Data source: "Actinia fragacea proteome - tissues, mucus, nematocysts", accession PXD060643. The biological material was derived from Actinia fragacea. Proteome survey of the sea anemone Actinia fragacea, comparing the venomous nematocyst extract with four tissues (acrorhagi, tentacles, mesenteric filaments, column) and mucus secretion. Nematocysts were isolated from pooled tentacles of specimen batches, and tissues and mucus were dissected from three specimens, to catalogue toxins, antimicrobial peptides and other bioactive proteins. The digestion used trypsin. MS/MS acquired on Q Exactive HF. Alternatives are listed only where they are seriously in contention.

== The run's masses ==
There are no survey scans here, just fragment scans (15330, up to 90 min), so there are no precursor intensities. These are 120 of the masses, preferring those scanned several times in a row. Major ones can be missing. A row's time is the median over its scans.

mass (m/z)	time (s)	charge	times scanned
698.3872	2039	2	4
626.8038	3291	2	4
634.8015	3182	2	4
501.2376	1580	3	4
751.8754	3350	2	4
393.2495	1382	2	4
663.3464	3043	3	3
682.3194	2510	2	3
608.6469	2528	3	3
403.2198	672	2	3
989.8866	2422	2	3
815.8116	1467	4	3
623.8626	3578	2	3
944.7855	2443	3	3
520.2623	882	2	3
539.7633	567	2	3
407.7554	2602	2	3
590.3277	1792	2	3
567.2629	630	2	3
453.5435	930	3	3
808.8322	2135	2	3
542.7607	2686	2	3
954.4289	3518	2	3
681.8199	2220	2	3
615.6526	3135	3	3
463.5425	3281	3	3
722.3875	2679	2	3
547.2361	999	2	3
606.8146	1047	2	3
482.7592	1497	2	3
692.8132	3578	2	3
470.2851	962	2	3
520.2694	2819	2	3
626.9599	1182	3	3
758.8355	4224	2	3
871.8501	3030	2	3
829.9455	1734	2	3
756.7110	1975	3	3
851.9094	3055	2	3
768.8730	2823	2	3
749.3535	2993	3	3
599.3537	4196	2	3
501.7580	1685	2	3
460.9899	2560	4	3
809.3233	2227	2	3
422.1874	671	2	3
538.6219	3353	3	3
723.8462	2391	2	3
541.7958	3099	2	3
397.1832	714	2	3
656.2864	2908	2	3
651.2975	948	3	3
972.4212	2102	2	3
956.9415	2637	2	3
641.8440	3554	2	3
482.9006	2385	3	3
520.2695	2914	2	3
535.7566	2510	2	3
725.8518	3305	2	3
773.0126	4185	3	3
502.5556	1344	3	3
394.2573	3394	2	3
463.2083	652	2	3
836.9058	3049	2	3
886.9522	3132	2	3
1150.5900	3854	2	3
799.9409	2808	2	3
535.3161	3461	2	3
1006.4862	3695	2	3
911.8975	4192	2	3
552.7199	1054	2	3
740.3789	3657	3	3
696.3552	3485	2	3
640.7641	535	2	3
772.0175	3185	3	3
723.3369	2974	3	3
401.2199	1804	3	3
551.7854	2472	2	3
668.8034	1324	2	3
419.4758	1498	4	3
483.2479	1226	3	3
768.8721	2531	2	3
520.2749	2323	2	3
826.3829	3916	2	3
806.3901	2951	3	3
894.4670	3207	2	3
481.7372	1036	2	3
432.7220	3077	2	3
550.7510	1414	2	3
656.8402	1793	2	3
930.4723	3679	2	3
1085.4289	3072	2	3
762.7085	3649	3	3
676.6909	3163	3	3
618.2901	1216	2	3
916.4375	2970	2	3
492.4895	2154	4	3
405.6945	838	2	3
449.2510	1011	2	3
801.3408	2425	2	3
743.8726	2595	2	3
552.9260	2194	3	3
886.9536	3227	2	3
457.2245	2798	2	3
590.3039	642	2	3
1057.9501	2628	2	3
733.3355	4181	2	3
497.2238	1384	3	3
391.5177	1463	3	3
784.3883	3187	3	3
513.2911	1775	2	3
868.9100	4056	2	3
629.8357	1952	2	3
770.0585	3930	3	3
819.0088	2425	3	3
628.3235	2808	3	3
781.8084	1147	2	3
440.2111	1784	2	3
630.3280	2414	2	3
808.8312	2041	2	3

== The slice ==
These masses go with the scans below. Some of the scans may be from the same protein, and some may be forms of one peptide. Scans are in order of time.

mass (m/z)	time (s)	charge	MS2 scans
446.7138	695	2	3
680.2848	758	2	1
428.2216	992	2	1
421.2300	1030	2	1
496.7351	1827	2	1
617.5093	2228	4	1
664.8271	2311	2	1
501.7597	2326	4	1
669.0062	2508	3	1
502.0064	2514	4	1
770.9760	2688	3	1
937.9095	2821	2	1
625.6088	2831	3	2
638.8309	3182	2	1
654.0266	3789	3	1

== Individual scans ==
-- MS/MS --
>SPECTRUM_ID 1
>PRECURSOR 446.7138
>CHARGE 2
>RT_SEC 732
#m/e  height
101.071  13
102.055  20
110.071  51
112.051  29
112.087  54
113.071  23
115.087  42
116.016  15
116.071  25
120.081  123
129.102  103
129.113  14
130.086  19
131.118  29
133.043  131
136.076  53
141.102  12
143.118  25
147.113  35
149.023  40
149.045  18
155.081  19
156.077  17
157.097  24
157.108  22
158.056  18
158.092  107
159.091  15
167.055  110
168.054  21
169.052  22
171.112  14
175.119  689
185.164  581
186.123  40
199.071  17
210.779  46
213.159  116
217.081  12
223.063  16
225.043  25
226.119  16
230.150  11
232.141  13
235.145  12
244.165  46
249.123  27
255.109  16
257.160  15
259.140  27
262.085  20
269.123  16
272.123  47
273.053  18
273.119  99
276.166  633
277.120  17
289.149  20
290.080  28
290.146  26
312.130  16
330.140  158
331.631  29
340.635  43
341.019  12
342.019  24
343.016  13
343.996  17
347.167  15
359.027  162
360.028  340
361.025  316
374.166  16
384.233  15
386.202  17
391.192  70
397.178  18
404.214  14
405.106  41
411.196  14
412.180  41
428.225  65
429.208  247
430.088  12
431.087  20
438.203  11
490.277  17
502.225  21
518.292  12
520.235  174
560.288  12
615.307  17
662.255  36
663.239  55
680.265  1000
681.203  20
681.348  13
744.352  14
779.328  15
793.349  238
Peptide call: IVC[Carbamidomethyl]EDTR
How sure: 99%
Interpreted peaks: 102.06: imm(E); 112.09: imm(R-NH3); 129.11: imm(R); 133.04: imm(C(cam)); 157.11: y1-H2O; 158.09: y1-NH3; 175.12: y1; 185.16: a2; 199.07: DT-H2O internal; 213.16: b2; 217.08: DT internal; 259.14: y2-NH3; 262.09: C[Carbamidomethyl]E-CO internal; 276.17: y2; 290.08: C[Carbamidomethyl]E internal; 331.63: y5-H2O(2+); 340.64: y5(2+); 374.17: y3-NH3; 391.19: y3; 405.11: C[Carbamidomethyl]ED internal; 438.20: prec-NH3(2+); 502.23: y4-H2O; 520.24: y4; 662.26: y5-H2O; 663.24: y5-NH3; 680.27: y5; 779.33: y6

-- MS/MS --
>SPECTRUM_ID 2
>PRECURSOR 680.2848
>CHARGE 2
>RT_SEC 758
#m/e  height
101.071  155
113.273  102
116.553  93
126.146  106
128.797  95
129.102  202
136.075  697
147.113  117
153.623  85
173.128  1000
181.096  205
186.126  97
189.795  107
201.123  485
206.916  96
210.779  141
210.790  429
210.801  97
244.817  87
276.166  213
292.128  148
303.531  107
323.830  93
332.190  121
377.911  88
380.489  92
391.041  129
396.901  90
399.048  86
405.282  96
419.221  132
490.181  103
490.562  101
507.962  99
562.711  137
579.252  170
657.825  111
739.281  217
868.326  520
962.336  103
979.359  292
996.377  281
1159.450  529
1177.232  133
Peptide call: TVYQEC[Carbamidomethyl]C[Carbamidomethyl]SGQK
How sure: 99%
Interpreted peaks: 101.07: imm(Q); 129.10: y1-H2O; 136.08: imm(Y); 147.11: y1; 173.13: a2; 201.12: b2; 292.13: YQ internal; 332.19: y3; 419.22: y4; 490.18: y8-NH3(2+); 579.25: y5; 739.28: y6; 868.33: y7; 979.36: y8-NH3; 996.38: y8; 1159.45: y9

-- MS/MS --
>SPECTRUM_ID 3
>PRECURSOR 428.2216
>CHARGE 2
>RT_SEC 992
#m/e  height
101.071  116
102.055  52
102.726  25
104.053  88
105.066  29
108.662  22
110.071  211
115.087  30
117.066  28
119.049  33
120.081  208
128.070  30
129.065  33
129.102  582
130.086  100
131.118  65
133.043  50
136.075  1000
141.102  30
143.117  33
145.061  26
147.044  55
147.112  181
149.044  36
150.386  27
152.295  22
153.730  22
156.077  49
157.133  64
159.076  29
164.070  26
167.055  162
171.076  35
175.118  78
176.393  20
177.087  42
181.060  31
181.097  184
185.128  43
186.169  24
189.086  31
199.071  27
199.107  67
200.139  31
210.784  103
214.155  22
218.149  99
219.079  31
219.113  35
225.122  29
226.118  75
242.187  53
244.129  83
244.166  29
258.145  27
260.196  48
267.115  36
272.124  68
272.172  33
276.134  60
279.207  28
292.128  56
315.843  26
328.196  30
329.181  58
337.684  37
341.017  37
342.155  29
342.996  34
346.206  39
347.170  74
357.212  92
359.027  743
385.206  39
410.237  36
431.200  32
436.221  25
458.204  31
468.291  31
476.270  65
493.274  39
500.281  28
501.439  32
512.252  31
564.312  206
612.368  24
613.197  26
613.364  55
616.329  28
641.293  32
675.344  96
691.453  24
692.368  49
Peptide call: YQAFQAK
How sure: 99%
Interpreted peaks: 101.07: imm(Q); 120.08: imm(F); 129.10: y1-H2O; 130.09: y1-NH3; 136.08: imm(Y); 147.11: y1; 200.14: y2-H2O; 218.15: y2; 292.13: b2; 328.20: y3-H2O; 329.18: y3-NH3; 346.21: y3; 347.17: QAF internal; 493.27: y4; 564.31: y5; 675.34: y6-NH3; 692.37: y6

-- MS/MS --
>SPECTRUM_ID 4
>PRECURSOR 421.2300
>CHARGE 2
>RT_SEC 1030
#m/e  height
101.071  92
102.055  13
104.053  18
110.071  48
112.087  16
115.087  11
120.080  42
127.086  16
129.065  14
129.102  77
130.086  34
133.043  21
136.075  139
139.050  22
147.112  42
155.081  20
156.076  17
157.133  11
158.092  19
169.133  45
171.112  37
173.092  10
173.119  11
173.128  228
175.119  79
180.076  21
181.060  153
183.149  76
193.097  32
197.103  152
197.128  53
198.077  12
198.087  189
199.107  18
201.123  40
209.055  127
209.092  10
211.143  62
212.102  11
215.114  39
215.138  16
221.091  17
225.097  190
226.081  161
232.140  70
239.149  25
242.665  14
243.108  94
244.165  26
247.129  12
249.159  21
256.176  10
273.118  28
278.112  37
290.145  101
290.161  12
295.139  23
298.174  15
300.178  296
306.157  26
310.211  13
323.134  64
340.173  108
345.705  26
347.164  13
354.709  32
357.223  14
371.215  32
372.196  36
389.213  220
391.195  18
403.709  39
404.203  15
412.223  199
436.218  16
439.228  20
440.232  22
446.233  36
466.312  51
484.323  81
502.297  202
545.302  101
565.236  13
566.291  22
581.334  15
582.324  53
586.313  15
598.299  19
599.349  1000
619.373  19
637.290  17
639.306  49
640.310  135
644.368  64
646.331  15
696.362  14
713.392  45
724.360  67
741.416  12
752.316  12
Peptide call: QNPLVRD
How sure: 99%
Interpreted peaks: 101.07: a1; 112.09: imm(R-NH3); 183.15: PL-CO internal; 211.14: PL internal; 212.10: NP internal; 215.11: a2; 225.10: b2-H2O; 226.08: b2-NH3; 243.11: b2; 256.18: VR internal; 273.12: y2-NH3; 290.15: y2; 300.18: y5(2+); 310.21: PLV internal; 323.13: b3-NH3; 345.71: b6-H2O(2+); 354.71: b6(2+); 389.21: y3; 412.22: prec-H2O(2+); 436.22: b4-NH3; 466.31: PLVR internal; 502.30: y4; 581.33: y5-H2O; 582.32: y5-NH3; 599.35: y5; 696.36: y6-NH3; 713.39: y6

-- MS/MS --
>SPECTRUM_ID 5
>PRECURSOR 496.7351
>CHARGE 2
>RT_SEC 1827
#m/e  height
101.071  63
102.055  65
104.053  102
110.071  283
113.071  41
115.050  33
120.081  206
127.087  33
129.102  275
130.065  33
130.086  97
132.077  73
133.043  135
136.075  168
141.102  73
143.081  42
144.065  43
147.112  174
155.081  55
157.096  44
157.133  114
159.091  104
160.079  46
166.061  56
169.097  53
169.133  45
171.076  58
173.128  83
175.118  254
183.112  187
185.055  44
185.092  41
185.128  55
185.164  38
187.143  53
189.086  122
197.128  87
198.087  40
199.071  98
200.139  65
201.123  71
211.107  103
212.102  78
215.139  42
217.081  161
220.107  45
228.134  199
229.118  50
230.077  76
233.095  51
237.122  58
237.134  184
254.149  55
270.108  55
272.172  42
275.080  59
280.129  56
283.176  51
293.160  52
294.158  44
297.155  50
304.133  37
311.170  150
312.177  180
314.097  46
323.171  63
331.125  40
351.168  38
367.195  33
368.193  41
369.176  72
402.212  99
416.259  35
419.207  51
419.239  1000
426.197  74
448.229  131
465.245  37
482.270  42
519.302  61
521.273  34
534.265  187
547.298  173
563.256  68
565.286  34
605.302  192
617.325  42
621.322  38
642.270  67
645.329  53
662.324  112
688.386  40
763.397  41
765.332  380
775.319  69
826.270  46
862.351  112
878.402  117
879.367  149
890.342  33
Peptide call: LNC[Carbamidomethyl]ADPFR
How sure: 99%
Interpreted peaks: 120.08: imm(F); 133.04: imm(C(cam)); 175.12: y1; 200.14: a2; 211.11: b2-NH3; 228.13: b2; 402.21: y3-NH3; 419.24: y3; 534.27: y4; 605.30: y5; 765.33: y6; 862.35: y7-NH3; 879.37: y7

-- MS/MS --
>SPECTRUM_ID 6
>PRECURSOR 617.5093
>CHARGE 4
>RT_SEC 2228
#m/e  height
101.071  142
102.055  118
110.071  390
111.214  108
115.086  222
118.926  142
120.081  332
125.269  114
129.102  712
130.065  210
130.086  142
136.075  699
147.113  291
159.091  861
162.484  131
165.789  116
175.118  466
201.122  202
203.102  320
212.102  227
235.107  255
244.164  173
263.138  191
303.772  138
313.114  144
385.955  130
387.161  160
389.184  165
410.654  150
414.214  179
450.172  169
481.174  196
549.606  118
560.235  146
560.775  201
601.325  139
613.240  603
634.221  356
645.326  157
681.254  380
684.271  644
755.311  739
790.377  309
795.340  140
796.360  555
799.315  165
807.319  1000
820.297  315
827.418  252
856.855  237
Peptide call: RDDC[Carbamidomethyl]SWIAEHNNDVAAYC[Carbamidomethyl]DR
How sure: 90%
Interpreted peaks: 102.06: imm(E); 110.07: imm(H); 136.08: imm(Y); 159.09: imm(W); 175.12: y1; 235.11: AY internal; 387.16: b3; 410.65: b6(2+); 450.17: y3; 481.17: HNND internal; 613.24: y4; 634.22: b5; 684.27: y5; 755.31: y6; 807.32: b13(2+); 820.30: b6; 856.86: b14(2+)

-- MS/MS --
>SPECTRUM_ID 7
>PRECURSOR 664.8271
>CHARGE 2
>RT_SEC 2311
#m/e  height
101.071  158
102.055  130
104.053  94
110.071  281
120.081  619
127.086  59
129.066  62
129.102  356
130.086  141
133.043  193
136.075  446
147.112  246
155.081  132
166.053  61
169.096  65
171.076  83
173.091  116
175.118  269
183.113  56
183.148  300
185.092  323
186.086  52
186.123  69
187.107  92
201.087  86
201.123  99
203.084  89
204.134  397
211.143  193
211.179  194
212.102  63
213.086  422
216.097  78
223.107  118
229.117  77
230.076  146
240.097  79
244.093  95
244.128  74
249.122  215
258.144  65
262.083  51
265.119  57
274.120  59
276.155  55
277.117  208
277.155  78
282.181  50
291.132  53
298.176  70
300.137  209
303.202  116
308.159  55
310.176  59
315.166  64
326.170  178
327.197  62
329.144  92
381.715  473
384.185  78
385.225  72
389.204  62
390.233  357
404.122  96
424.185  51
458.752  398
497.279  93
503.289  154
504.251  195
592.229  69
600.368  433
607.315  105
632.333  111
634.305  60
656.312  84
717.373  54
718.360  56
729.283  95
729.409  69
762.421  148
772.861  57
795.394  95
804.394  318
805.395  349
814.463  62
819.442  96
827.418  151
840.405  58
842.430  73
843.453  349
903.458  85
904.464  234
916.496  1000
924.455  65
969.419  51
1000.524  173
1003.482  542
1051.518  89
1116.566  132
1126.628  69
Peptide call: DPLC[Carbamidomethyl]NEPISVGK
How sure: 99%
Interpreted peaks: 102.06: imm(E); 129.10: y1-H2O; 130.09: y1-NH3; 133.04: imm(C(cam)); 147.11: y1; 185.09: a2; 186.12: y2-H2O; 187.11: y2-NH3; 204.13: y2; 213.09: b2; 244.13: SVG internal; 298.18: a3; 303.20: y3; 308.16: b3-H2O; 326.17: b3; 390.23: y4; 404.12: C[Carbamidomethyl]NE internal; 600.37: y6; 607.32: y11(2+); 656.31: prec-NH3(2+); 729.28: b6; 729.41: y7; 843.45: y8; 1003.48: y9; 1116.57: y10

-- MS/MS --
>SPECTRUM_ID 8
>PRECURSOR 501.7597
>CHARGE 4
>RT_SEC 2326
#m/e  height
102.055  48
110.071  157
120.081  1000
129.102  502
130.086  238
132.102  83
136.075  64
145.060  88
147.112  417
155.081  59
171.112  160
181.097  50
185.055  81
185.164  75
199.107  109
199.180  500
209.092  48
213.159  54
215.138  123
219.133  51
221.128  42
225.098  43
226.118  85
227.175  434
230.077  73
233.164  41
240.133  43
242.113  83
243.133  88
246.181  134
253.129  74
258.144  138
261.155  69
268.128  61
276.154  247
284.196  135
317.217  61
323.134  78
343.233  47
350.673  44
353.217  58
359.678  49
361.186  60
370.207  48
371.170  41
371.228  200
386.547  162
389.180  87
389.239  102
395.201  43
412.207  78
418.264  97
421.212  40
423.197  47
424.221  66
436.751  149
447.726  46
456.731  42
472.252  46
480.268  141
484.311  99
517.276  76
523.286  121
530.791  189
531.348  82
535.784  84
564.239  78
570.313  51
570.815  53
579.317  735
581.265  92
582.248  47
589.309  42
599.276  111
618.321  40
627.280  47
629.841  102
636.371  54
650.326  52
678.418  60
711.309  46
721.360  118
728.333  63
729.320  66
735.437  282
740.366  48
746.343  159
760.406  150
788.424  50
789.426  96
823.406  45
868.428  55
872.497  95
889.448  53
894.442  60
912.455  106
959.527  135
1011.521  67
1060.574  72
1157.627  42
Peptide call: DNKPGSFTPTSHGFLTAVK
How sure: 99%
Interpreted peaks: 110.07: imm(H); 120.08: imm(F); 129.10: y1-H2O; 130.09: y1-NH3; 145.06: GS internal; 147.11: y1; 155.08: PG internal; 171.11: AV internal; 181.10: TP-H2O internal; 199.11: TP internal; 215.14: LT internal; 225.10: SH internal; 230.08: b2; 242.11: PGS internal; 246.18: y2; 317.22: y3; 370.21: KPGS internal; 386.55: y11(3+); 389.18: PGSF internal; 418.26: y4; 423.20: PTSH internal; 436.75: y8(2+); 480.27: y9(2+); 530.79: y10(2+); 531.35: y5; 570.31: y11-H2O(2+); 570.82: y11-H2O(2+) 13C; 579.32: y11(2+); 581.27: b6-H2O; 582.25: b6-NH3; 599.28: b6; 629.84: y12(2+); 678.42: y6; 728.33: b7-H2O; 729.32: b7-NH3; 735.44: y7; 746.34: b7; 872.50: y8; 959.53: y9; 1060.57: y10; 1157.63: y11

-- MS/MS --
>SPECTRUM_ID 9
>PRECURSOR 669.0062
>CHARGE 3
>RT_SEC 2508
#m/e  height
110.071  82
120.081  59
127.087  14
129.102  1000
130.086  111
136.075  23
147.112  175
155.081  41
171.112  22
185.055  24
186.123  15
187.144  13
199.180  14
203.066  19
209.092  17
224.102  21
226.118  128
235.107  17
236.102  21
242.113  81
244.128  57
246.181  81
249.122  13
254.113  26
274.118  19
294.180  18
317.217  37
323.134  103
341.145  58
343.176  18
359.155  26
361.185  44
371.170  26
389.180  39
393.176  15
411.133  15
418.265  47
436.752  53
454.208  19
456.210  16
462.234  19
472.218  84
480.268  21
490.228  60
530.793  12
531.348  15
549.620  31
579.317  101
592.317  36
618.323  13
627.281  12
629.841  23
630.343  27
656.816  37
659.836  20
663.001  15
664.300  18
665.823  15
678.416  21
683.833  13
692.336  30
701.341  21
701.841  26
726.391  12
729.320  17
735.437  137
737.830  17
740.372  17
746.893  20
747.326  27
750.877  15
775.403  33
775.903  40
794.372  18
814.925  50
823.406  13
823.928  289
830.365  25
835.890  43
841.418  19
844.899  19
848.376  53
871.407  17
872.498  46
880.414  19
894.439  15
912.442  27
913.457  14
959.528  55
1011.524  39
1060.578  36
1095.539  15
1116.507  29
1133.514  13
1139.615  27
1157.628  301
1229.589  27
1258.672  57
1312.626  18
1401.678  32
Relative to scan 8, this peptide measures about 0.99 Da heavier. Recurring here: scan 8's y8(2+), y9, y9(2+), y10, y10(2+), y11, y11(2+) and y12(2+). Shifted by that mass: scan 8's b7 to 747.33.
Peptide call: DN[Deamidated]KPGSFTPTSHGFLTAVK
How sure: 98%
Interpreted peaks: 110.07: imm(H); 120.08: imm(F); 127.09: PG-CO internal; 129.10: y1-H2O; 130.09: y1-NH3; 147.11: y1; 155.08: PG internal; 171.11: AV internal; 203.07: a2; 224.10: PGS-H2O internal; 235.11: SF internal; 242.11: PGS internal; 244.13: N[Deamidated]K internal; 246.18: y2; 249.12: FT internal; 317.22: y3; 341.15: b3-H2O; 359.16: b3; 389.18: PGSF internal; 393.18: GSFT internal; 418.27: y4; 436.75: y8(2+); 456.21: b4; 480.27: y9(2+); 490.23: PGSFT internal; 530.79: y10(2+); 531.35: y5; 549.62: y16(3+); 579.32: y11(2+); 592.32: y17(3+); 629.84: y12(2+); 630.34: y12(2+) 13C; 663.00: prec-H2O(3+); 664.30: b13(2+); 678.42: y6; 729.32: b7-H2O; 735.44: y7; 737.83: b14(2+); 746.89: y14(2+); 747.33: b7; 775.40: y15(2+); 775.90: y15(2+) 13C; 794.37: b15(2+); 814.93: y16-H2O(2+); 823.93: y16(2+); 830.37: b8-H2O; 835.89: b16-H2O(2+); 844.90: b16(2+); 848.38: b8; 871.41: b17-H2O(2+); 872.50: y8; 880.41: b17(2+); 959.53: y9; 1060.58: y10; 1133.51: b11; 1139.62: y11-H2O; 1157.63: y11; 1258.67: y12

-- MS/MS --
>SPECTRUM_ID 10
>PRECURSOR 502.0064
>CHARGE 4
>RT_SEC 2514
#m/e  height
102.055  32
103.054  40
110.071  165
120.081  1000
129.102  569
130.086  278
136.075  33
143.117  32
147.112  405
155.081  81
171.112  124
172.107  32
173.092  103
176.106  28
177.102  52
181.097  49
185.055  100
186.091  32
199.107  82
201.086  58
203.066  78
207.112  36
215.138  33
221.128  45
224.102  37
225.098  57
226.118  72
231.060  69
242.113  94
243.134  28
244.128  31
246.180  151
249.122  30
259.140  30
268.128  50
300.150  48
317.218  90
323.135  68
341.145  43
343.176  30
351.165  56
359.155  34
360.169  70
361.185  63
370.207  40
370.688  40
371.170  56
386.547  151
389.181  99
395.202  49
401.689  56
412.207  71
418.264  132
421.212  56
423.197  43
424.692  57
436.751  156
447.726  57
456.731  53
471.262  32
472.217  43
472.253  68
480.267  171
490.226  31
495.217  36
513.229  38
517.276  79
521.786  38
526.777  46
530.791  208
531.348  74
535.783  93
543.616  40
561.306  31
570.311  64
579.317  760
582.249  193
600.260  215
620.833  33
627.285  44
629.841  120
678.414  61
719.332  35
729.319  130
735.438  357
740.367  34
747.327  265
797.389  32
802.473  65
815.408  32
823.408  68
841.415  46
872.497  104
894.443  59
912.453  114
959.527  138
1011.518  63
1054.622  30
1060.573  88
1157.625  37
The same neutral mass as scan 9, in a different charge state and at about the same time. Recurring here: that scan's y8(2+), y9, y9(2+), y10, y10(2+), y11, y11(2+) and y12(2+).
Peptide call: DN[Deamidated]KPGSFTPTSHGFLTAVK
How sure: 98%
Interpreted peaks: 110.07: imm(H); 120.08: imm(F); 129.10: y1-H2O; 130.09: y1-NH3; 143.12: AV-CO internal; 147.11: y1; 155.08: PG internal; 171.11: AV internal; 173.09: TA internal; 181.10: TP-H2O internal; 199.11: TP internal; 203.07: a2; 215.14: LT internal; 221.13: FT-CO internal; 224.10: PGS-H2O internal; 225.10: SH internal; 231.06: b2; 242.11: PGS internal; 244.13: N[Deamidated]K internal; 246.18: y2; 249.12: FT internal; 317.22: y3; 341.15: b3-H2O; 359.16: b3; 370.21: KPGS internal; 386.55: y11(3+); 389.18: PGSF internal; 418.26: y4; 423.20: PTSH internal; 424.69: b8(2+); 436.75: y8(2+); 471.26: y9-H2O(2+); 480.27: y9(2+); 490.23: PGSFT internal; 495.22: b5-H2O; 513.23: b5; 521.79: y10-H2O(2+); 530.79: y10(2+); 531.35: y5; 570.31: y11-H2O(2+); 579.32: y11(2+); 582.25: b6-H2O; 600.26: b6; 620.83: y12-H2O(2+); 627.29: PTSHGF internal; 629.84: y12(2+); 678.41: y6; 719.33: a7; 729.32: b7-H2O; 735.44: y7; 747.33: b7; 815.41: y16-NH3(2+); 872.50: y8; 959.53: y9; 1060.57: y10; 1157.63: y11

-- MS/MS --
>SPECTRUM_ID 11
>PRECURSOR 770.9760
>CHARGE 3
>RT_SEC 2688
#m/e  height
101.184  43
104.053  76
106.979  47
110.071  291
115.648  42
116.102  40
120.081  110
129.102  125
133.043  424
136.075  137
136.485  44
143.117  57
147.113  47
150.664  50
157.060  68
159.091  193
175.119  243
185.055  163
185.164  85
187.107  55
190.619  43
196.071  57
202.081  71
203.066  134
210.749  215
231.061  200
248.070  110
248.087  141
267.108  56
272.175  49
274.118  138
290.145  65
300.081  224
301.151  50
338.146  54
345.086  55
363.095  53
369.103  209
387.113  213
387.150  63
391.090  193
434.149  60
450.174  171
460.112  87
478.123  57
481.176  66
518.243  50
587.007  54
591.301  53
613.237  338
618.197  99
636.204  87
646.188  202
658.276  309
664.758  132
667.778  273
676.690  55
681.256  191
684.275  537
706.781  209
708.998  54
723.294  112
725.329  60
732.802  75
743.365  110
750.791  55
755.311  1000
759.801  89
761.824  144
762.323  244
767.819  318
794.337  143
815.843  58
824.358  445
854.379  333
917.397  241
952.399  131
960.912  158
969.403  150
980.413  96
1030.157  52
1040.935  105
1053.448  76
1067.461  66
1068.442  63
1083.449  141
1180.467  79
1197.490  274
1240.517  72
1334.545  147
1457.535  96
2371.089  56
Against scan 6, the neutral mass is about 156.10 Da lighter. The peaks in common include that scan's y1, y3, y4, y5 and y6. Shifted by that mass: that scan's b3 to 231.06 (b2 here), b5 to 478.12 (b4 here).
Peptide call: DDC[Carbamidomethyl]SWIAEHNNDVAAYC[Carbamidomethyl]DR
How sure: 99%
Interpreted peaks: 110.07: imm(H); 133.04: imm(C(cam)); 136.08: imm(Y); 159.09: imm(W); 175.12: y1; 203.07: a2; 231.06: b2; 248.07: C[Carbamidomethyl]S internal; 267.11: EH internal; 274.12: SW internal; 290.15: y2; 338.15: AEH internal; 363.10: a3; 391.09: b3; 434.15: C[Carbamidomethyl]SW internal; 450.17: y3; 460.11: b4-H2O; 478.12: b4; 481.18: HNND internal; 613.24: y4; 646.19: b5-H2O; 667.78: y11(2+); 684.28: y5; 723.29: y12-H2O(2+); 755.31: y6; 767.82: y13(2+); 815.84: y14-NH3(2+); 824.36: y14(2+); 854.38: y7; 917.40: y15(2+); 960.91: y16(2+); 969.40: y8; 1040.94: y17(2+); 1083.45: y9; 1180.47: y10-NH3; 1197.49: y10; 1334.55: y11; 1457.54: b12

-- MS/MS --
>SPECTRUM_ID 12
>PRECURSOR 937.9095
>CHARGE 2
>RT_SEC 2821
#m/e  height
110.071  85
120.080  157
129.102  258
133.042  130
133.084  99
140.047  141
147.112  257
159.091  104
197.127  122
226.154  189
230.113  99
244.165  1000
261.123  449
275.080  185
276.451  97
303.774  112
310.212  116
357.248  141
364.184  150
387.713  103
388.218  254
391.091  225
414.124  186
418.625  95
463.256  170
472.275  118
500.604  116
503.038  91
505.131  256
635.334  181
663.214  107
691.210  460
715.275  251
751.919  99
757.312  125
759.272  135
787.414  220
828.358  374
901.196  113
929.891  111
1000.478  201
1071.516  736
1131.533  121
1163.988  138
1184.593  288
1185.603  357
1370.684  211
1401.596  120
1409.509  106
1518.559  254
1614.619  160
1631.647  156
Peptide call: unidentified

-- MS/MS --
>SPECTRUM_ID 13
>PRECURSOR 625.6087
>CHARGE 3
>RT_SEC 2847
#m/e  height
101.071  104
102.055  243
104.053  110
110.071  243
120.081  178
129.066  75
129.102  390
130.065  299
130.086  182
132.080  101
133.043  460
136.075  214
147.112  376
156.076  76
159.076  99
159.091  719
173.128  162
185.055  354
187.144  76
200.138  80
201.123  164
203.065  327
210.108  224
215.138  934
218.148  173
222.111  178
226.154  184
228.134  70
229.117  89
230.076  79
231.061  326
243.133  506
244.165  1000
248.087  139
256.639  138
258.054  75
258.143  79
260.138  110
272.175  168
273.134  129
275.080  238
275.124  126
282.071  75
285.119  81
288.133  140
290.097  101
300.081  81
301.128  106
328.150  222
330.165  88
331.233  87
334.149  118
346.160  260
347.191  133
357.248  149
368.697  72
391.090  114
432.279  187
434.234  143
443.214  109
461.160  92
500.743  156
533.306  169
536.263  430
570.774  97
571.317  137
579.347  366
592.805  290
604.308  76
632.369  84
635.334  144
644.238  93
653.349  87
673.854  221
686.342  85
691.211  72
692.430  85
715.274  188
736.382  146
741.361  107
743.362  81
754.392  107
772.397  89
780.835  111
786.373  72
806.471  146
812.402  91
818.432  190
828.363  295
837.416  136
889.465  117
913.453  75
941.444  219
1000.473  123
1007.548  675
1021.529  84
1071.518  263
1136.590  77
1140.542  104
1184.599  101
Peptide call: unassigned

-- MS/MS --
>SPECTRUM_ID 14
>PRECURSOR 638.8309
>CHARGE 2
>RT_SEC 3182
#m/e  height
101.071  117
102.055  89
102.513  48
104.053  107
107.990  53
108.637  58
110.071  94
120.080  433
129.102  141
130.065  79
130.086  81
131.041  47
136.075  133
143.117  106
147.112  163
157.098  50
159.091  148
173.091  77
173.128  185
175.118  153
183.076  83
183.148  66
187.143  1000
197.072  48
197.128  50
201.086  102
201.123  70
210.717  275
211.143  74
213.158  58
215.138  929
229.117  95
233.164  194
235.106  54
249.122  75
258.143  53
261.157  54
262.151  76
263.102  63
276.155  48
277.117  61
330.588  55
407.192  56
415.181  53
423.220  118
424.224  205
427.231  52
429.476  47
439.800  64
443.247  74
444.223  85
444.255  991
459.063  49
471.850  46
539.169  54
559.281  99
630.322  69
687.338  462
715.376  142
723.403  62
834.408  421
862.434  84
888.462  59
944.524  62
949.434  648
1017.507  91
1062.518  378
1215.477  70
Peptide call: TLLDFGADPTAR
How sure: 99%
Interpreted peaks: 120.08: imm(F); 173.09: TA internal; 175.12: y1; 187.14: a2; 197.13: b2-H2O; 201.12: LD-CO internal; 215.14: b2; 229.12: LD internal; 235.11: DF-CO internal; 263.10: DF internal; 427.23: y4-NH3; 443.25: b4; 444.26: y4; 559.28: y5; 630.32: y6; 687.34: y7; 834.41: y8; 949.43: y9; 1062.52: y10

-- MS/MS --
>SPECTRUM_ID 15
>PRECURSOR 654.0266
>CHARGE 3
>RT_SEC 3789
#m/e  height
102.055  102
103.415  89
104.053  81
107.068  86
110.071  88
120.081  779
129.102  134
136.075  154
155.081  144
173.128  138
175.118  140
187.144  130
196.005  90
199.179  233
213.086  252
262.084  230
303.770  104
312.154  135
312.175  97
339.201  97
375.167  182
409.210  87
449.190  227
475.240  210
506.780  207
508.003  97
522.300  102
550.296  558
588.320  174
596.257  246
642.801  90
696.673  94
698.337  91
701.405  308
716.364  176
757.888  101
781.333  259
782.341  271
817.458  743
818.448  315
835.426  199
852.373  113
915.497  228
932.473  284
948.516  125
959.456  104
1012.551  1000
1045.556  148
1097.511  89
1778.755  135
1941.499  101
Peptide call: HGLELPSTLPDVLLYHR
How sure: 99%
Interpreted peaks: 102.06: imm(E); 110.07: imm(H); 136.08: imm(Y); 175.12: y1; 213.09: PD internal; 312.15: PDV internal; 312.18: y2; 409.21: b8-H2O(2+); 475.24: y3; 506.78: y8(2+); 522.30: a5; 550.30: b5; 588.32: y4; 701.41: y5; 716.36: b7-H2O; 835.43: b8; 915.50: y7; 948.52: b9; 1012.55: y8; 1045.56: b10

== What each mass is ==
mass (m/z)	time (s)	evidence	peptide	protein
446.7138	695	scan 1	IVC[Carbamidomethyl]EDTR	Uncharacterized protein LOC116305581 (A0A6P8J0A0)
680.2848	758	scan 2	TVYQEC[Carbamidomethyl]C[Carbamidomethyl]SGQK	Fibulin-1-like (A0A6P8HD15)
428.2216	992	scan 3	YQAFQAK	Fibulin-1-like (A0A6P8HD15)
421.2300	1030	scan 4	QNPLVRD	Clathrin light chain (A0A6P8HQW3)
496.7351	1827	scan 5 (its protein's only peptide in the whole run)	LNC[Carbamidomethyl]ADPFR	Balbiani ring protein 3-like (A0A6P8HP39) (rests on one peptide)
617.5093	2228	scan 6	RDDC[Carbamidomethyl]SWIAEHNNDVAAYC[Carbamidomethyl]DR	Uncharacterized protein LOC116305581 (A0A6P8J0A0)
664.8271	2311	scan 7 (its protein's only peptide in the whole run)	DPLC[Carbamidomethyl]NEPISVGK	Transport and Golgi organization protein 1 homolog isoform X1 (A0A6P8I807) (rests on one peptide)
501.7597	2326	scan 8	DNKPGSFTPTSHGFLTAVK	Uncharacterized protein LOC116294986 (A0A6P8HTI4)
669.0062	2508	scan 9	DN[Deamidated]KPGSFTPTSHGFLTAVK	Uncharacterized protein LOC116294986 (A0A6P8HTI4)
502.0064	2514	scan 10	DN[Deamidated]KPGSFTPTSHGFLTAVK	Uncharacterized protein LOC116294986 (A0A6P8HTI4)
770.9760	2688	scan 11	DDC[Carbamidomethyl]SWIAEHNNDVAAYC[Carbamidomethyl]DR	Uncharacterized protein LOC116305581 (A0A6P8J0A0)
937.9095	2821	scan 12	no label	-
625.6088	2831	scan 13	no label	-
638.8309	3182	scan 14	TLLDFGADPTAR	Myotrophin-like (A0A6P8HS28)
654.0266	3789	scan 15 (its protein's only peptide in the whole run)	HGLELPSTLPDVLLYHR	RalBP1-associated Eps domain-containing protein 1-like isoform X1 (A0A6P8ISF7) (rests on one peptide)

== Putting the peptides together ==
- Scans 1, 6 and 11: 3 peptides of Uncharacterized protein LOC116305581 (LOC116305581, A0A6P8J0A0, Actinia tenebrosa). These scans cover residues 90-109 and 133-139 of its 276 residues.
- Scans 2 and 3: 2 peptides of Fibulin-1-like (LOC116290614, A0A6P8HD15, Actinia tenebrosa). These scans cover residues 97-103 and 148-158 of its 1026 residues.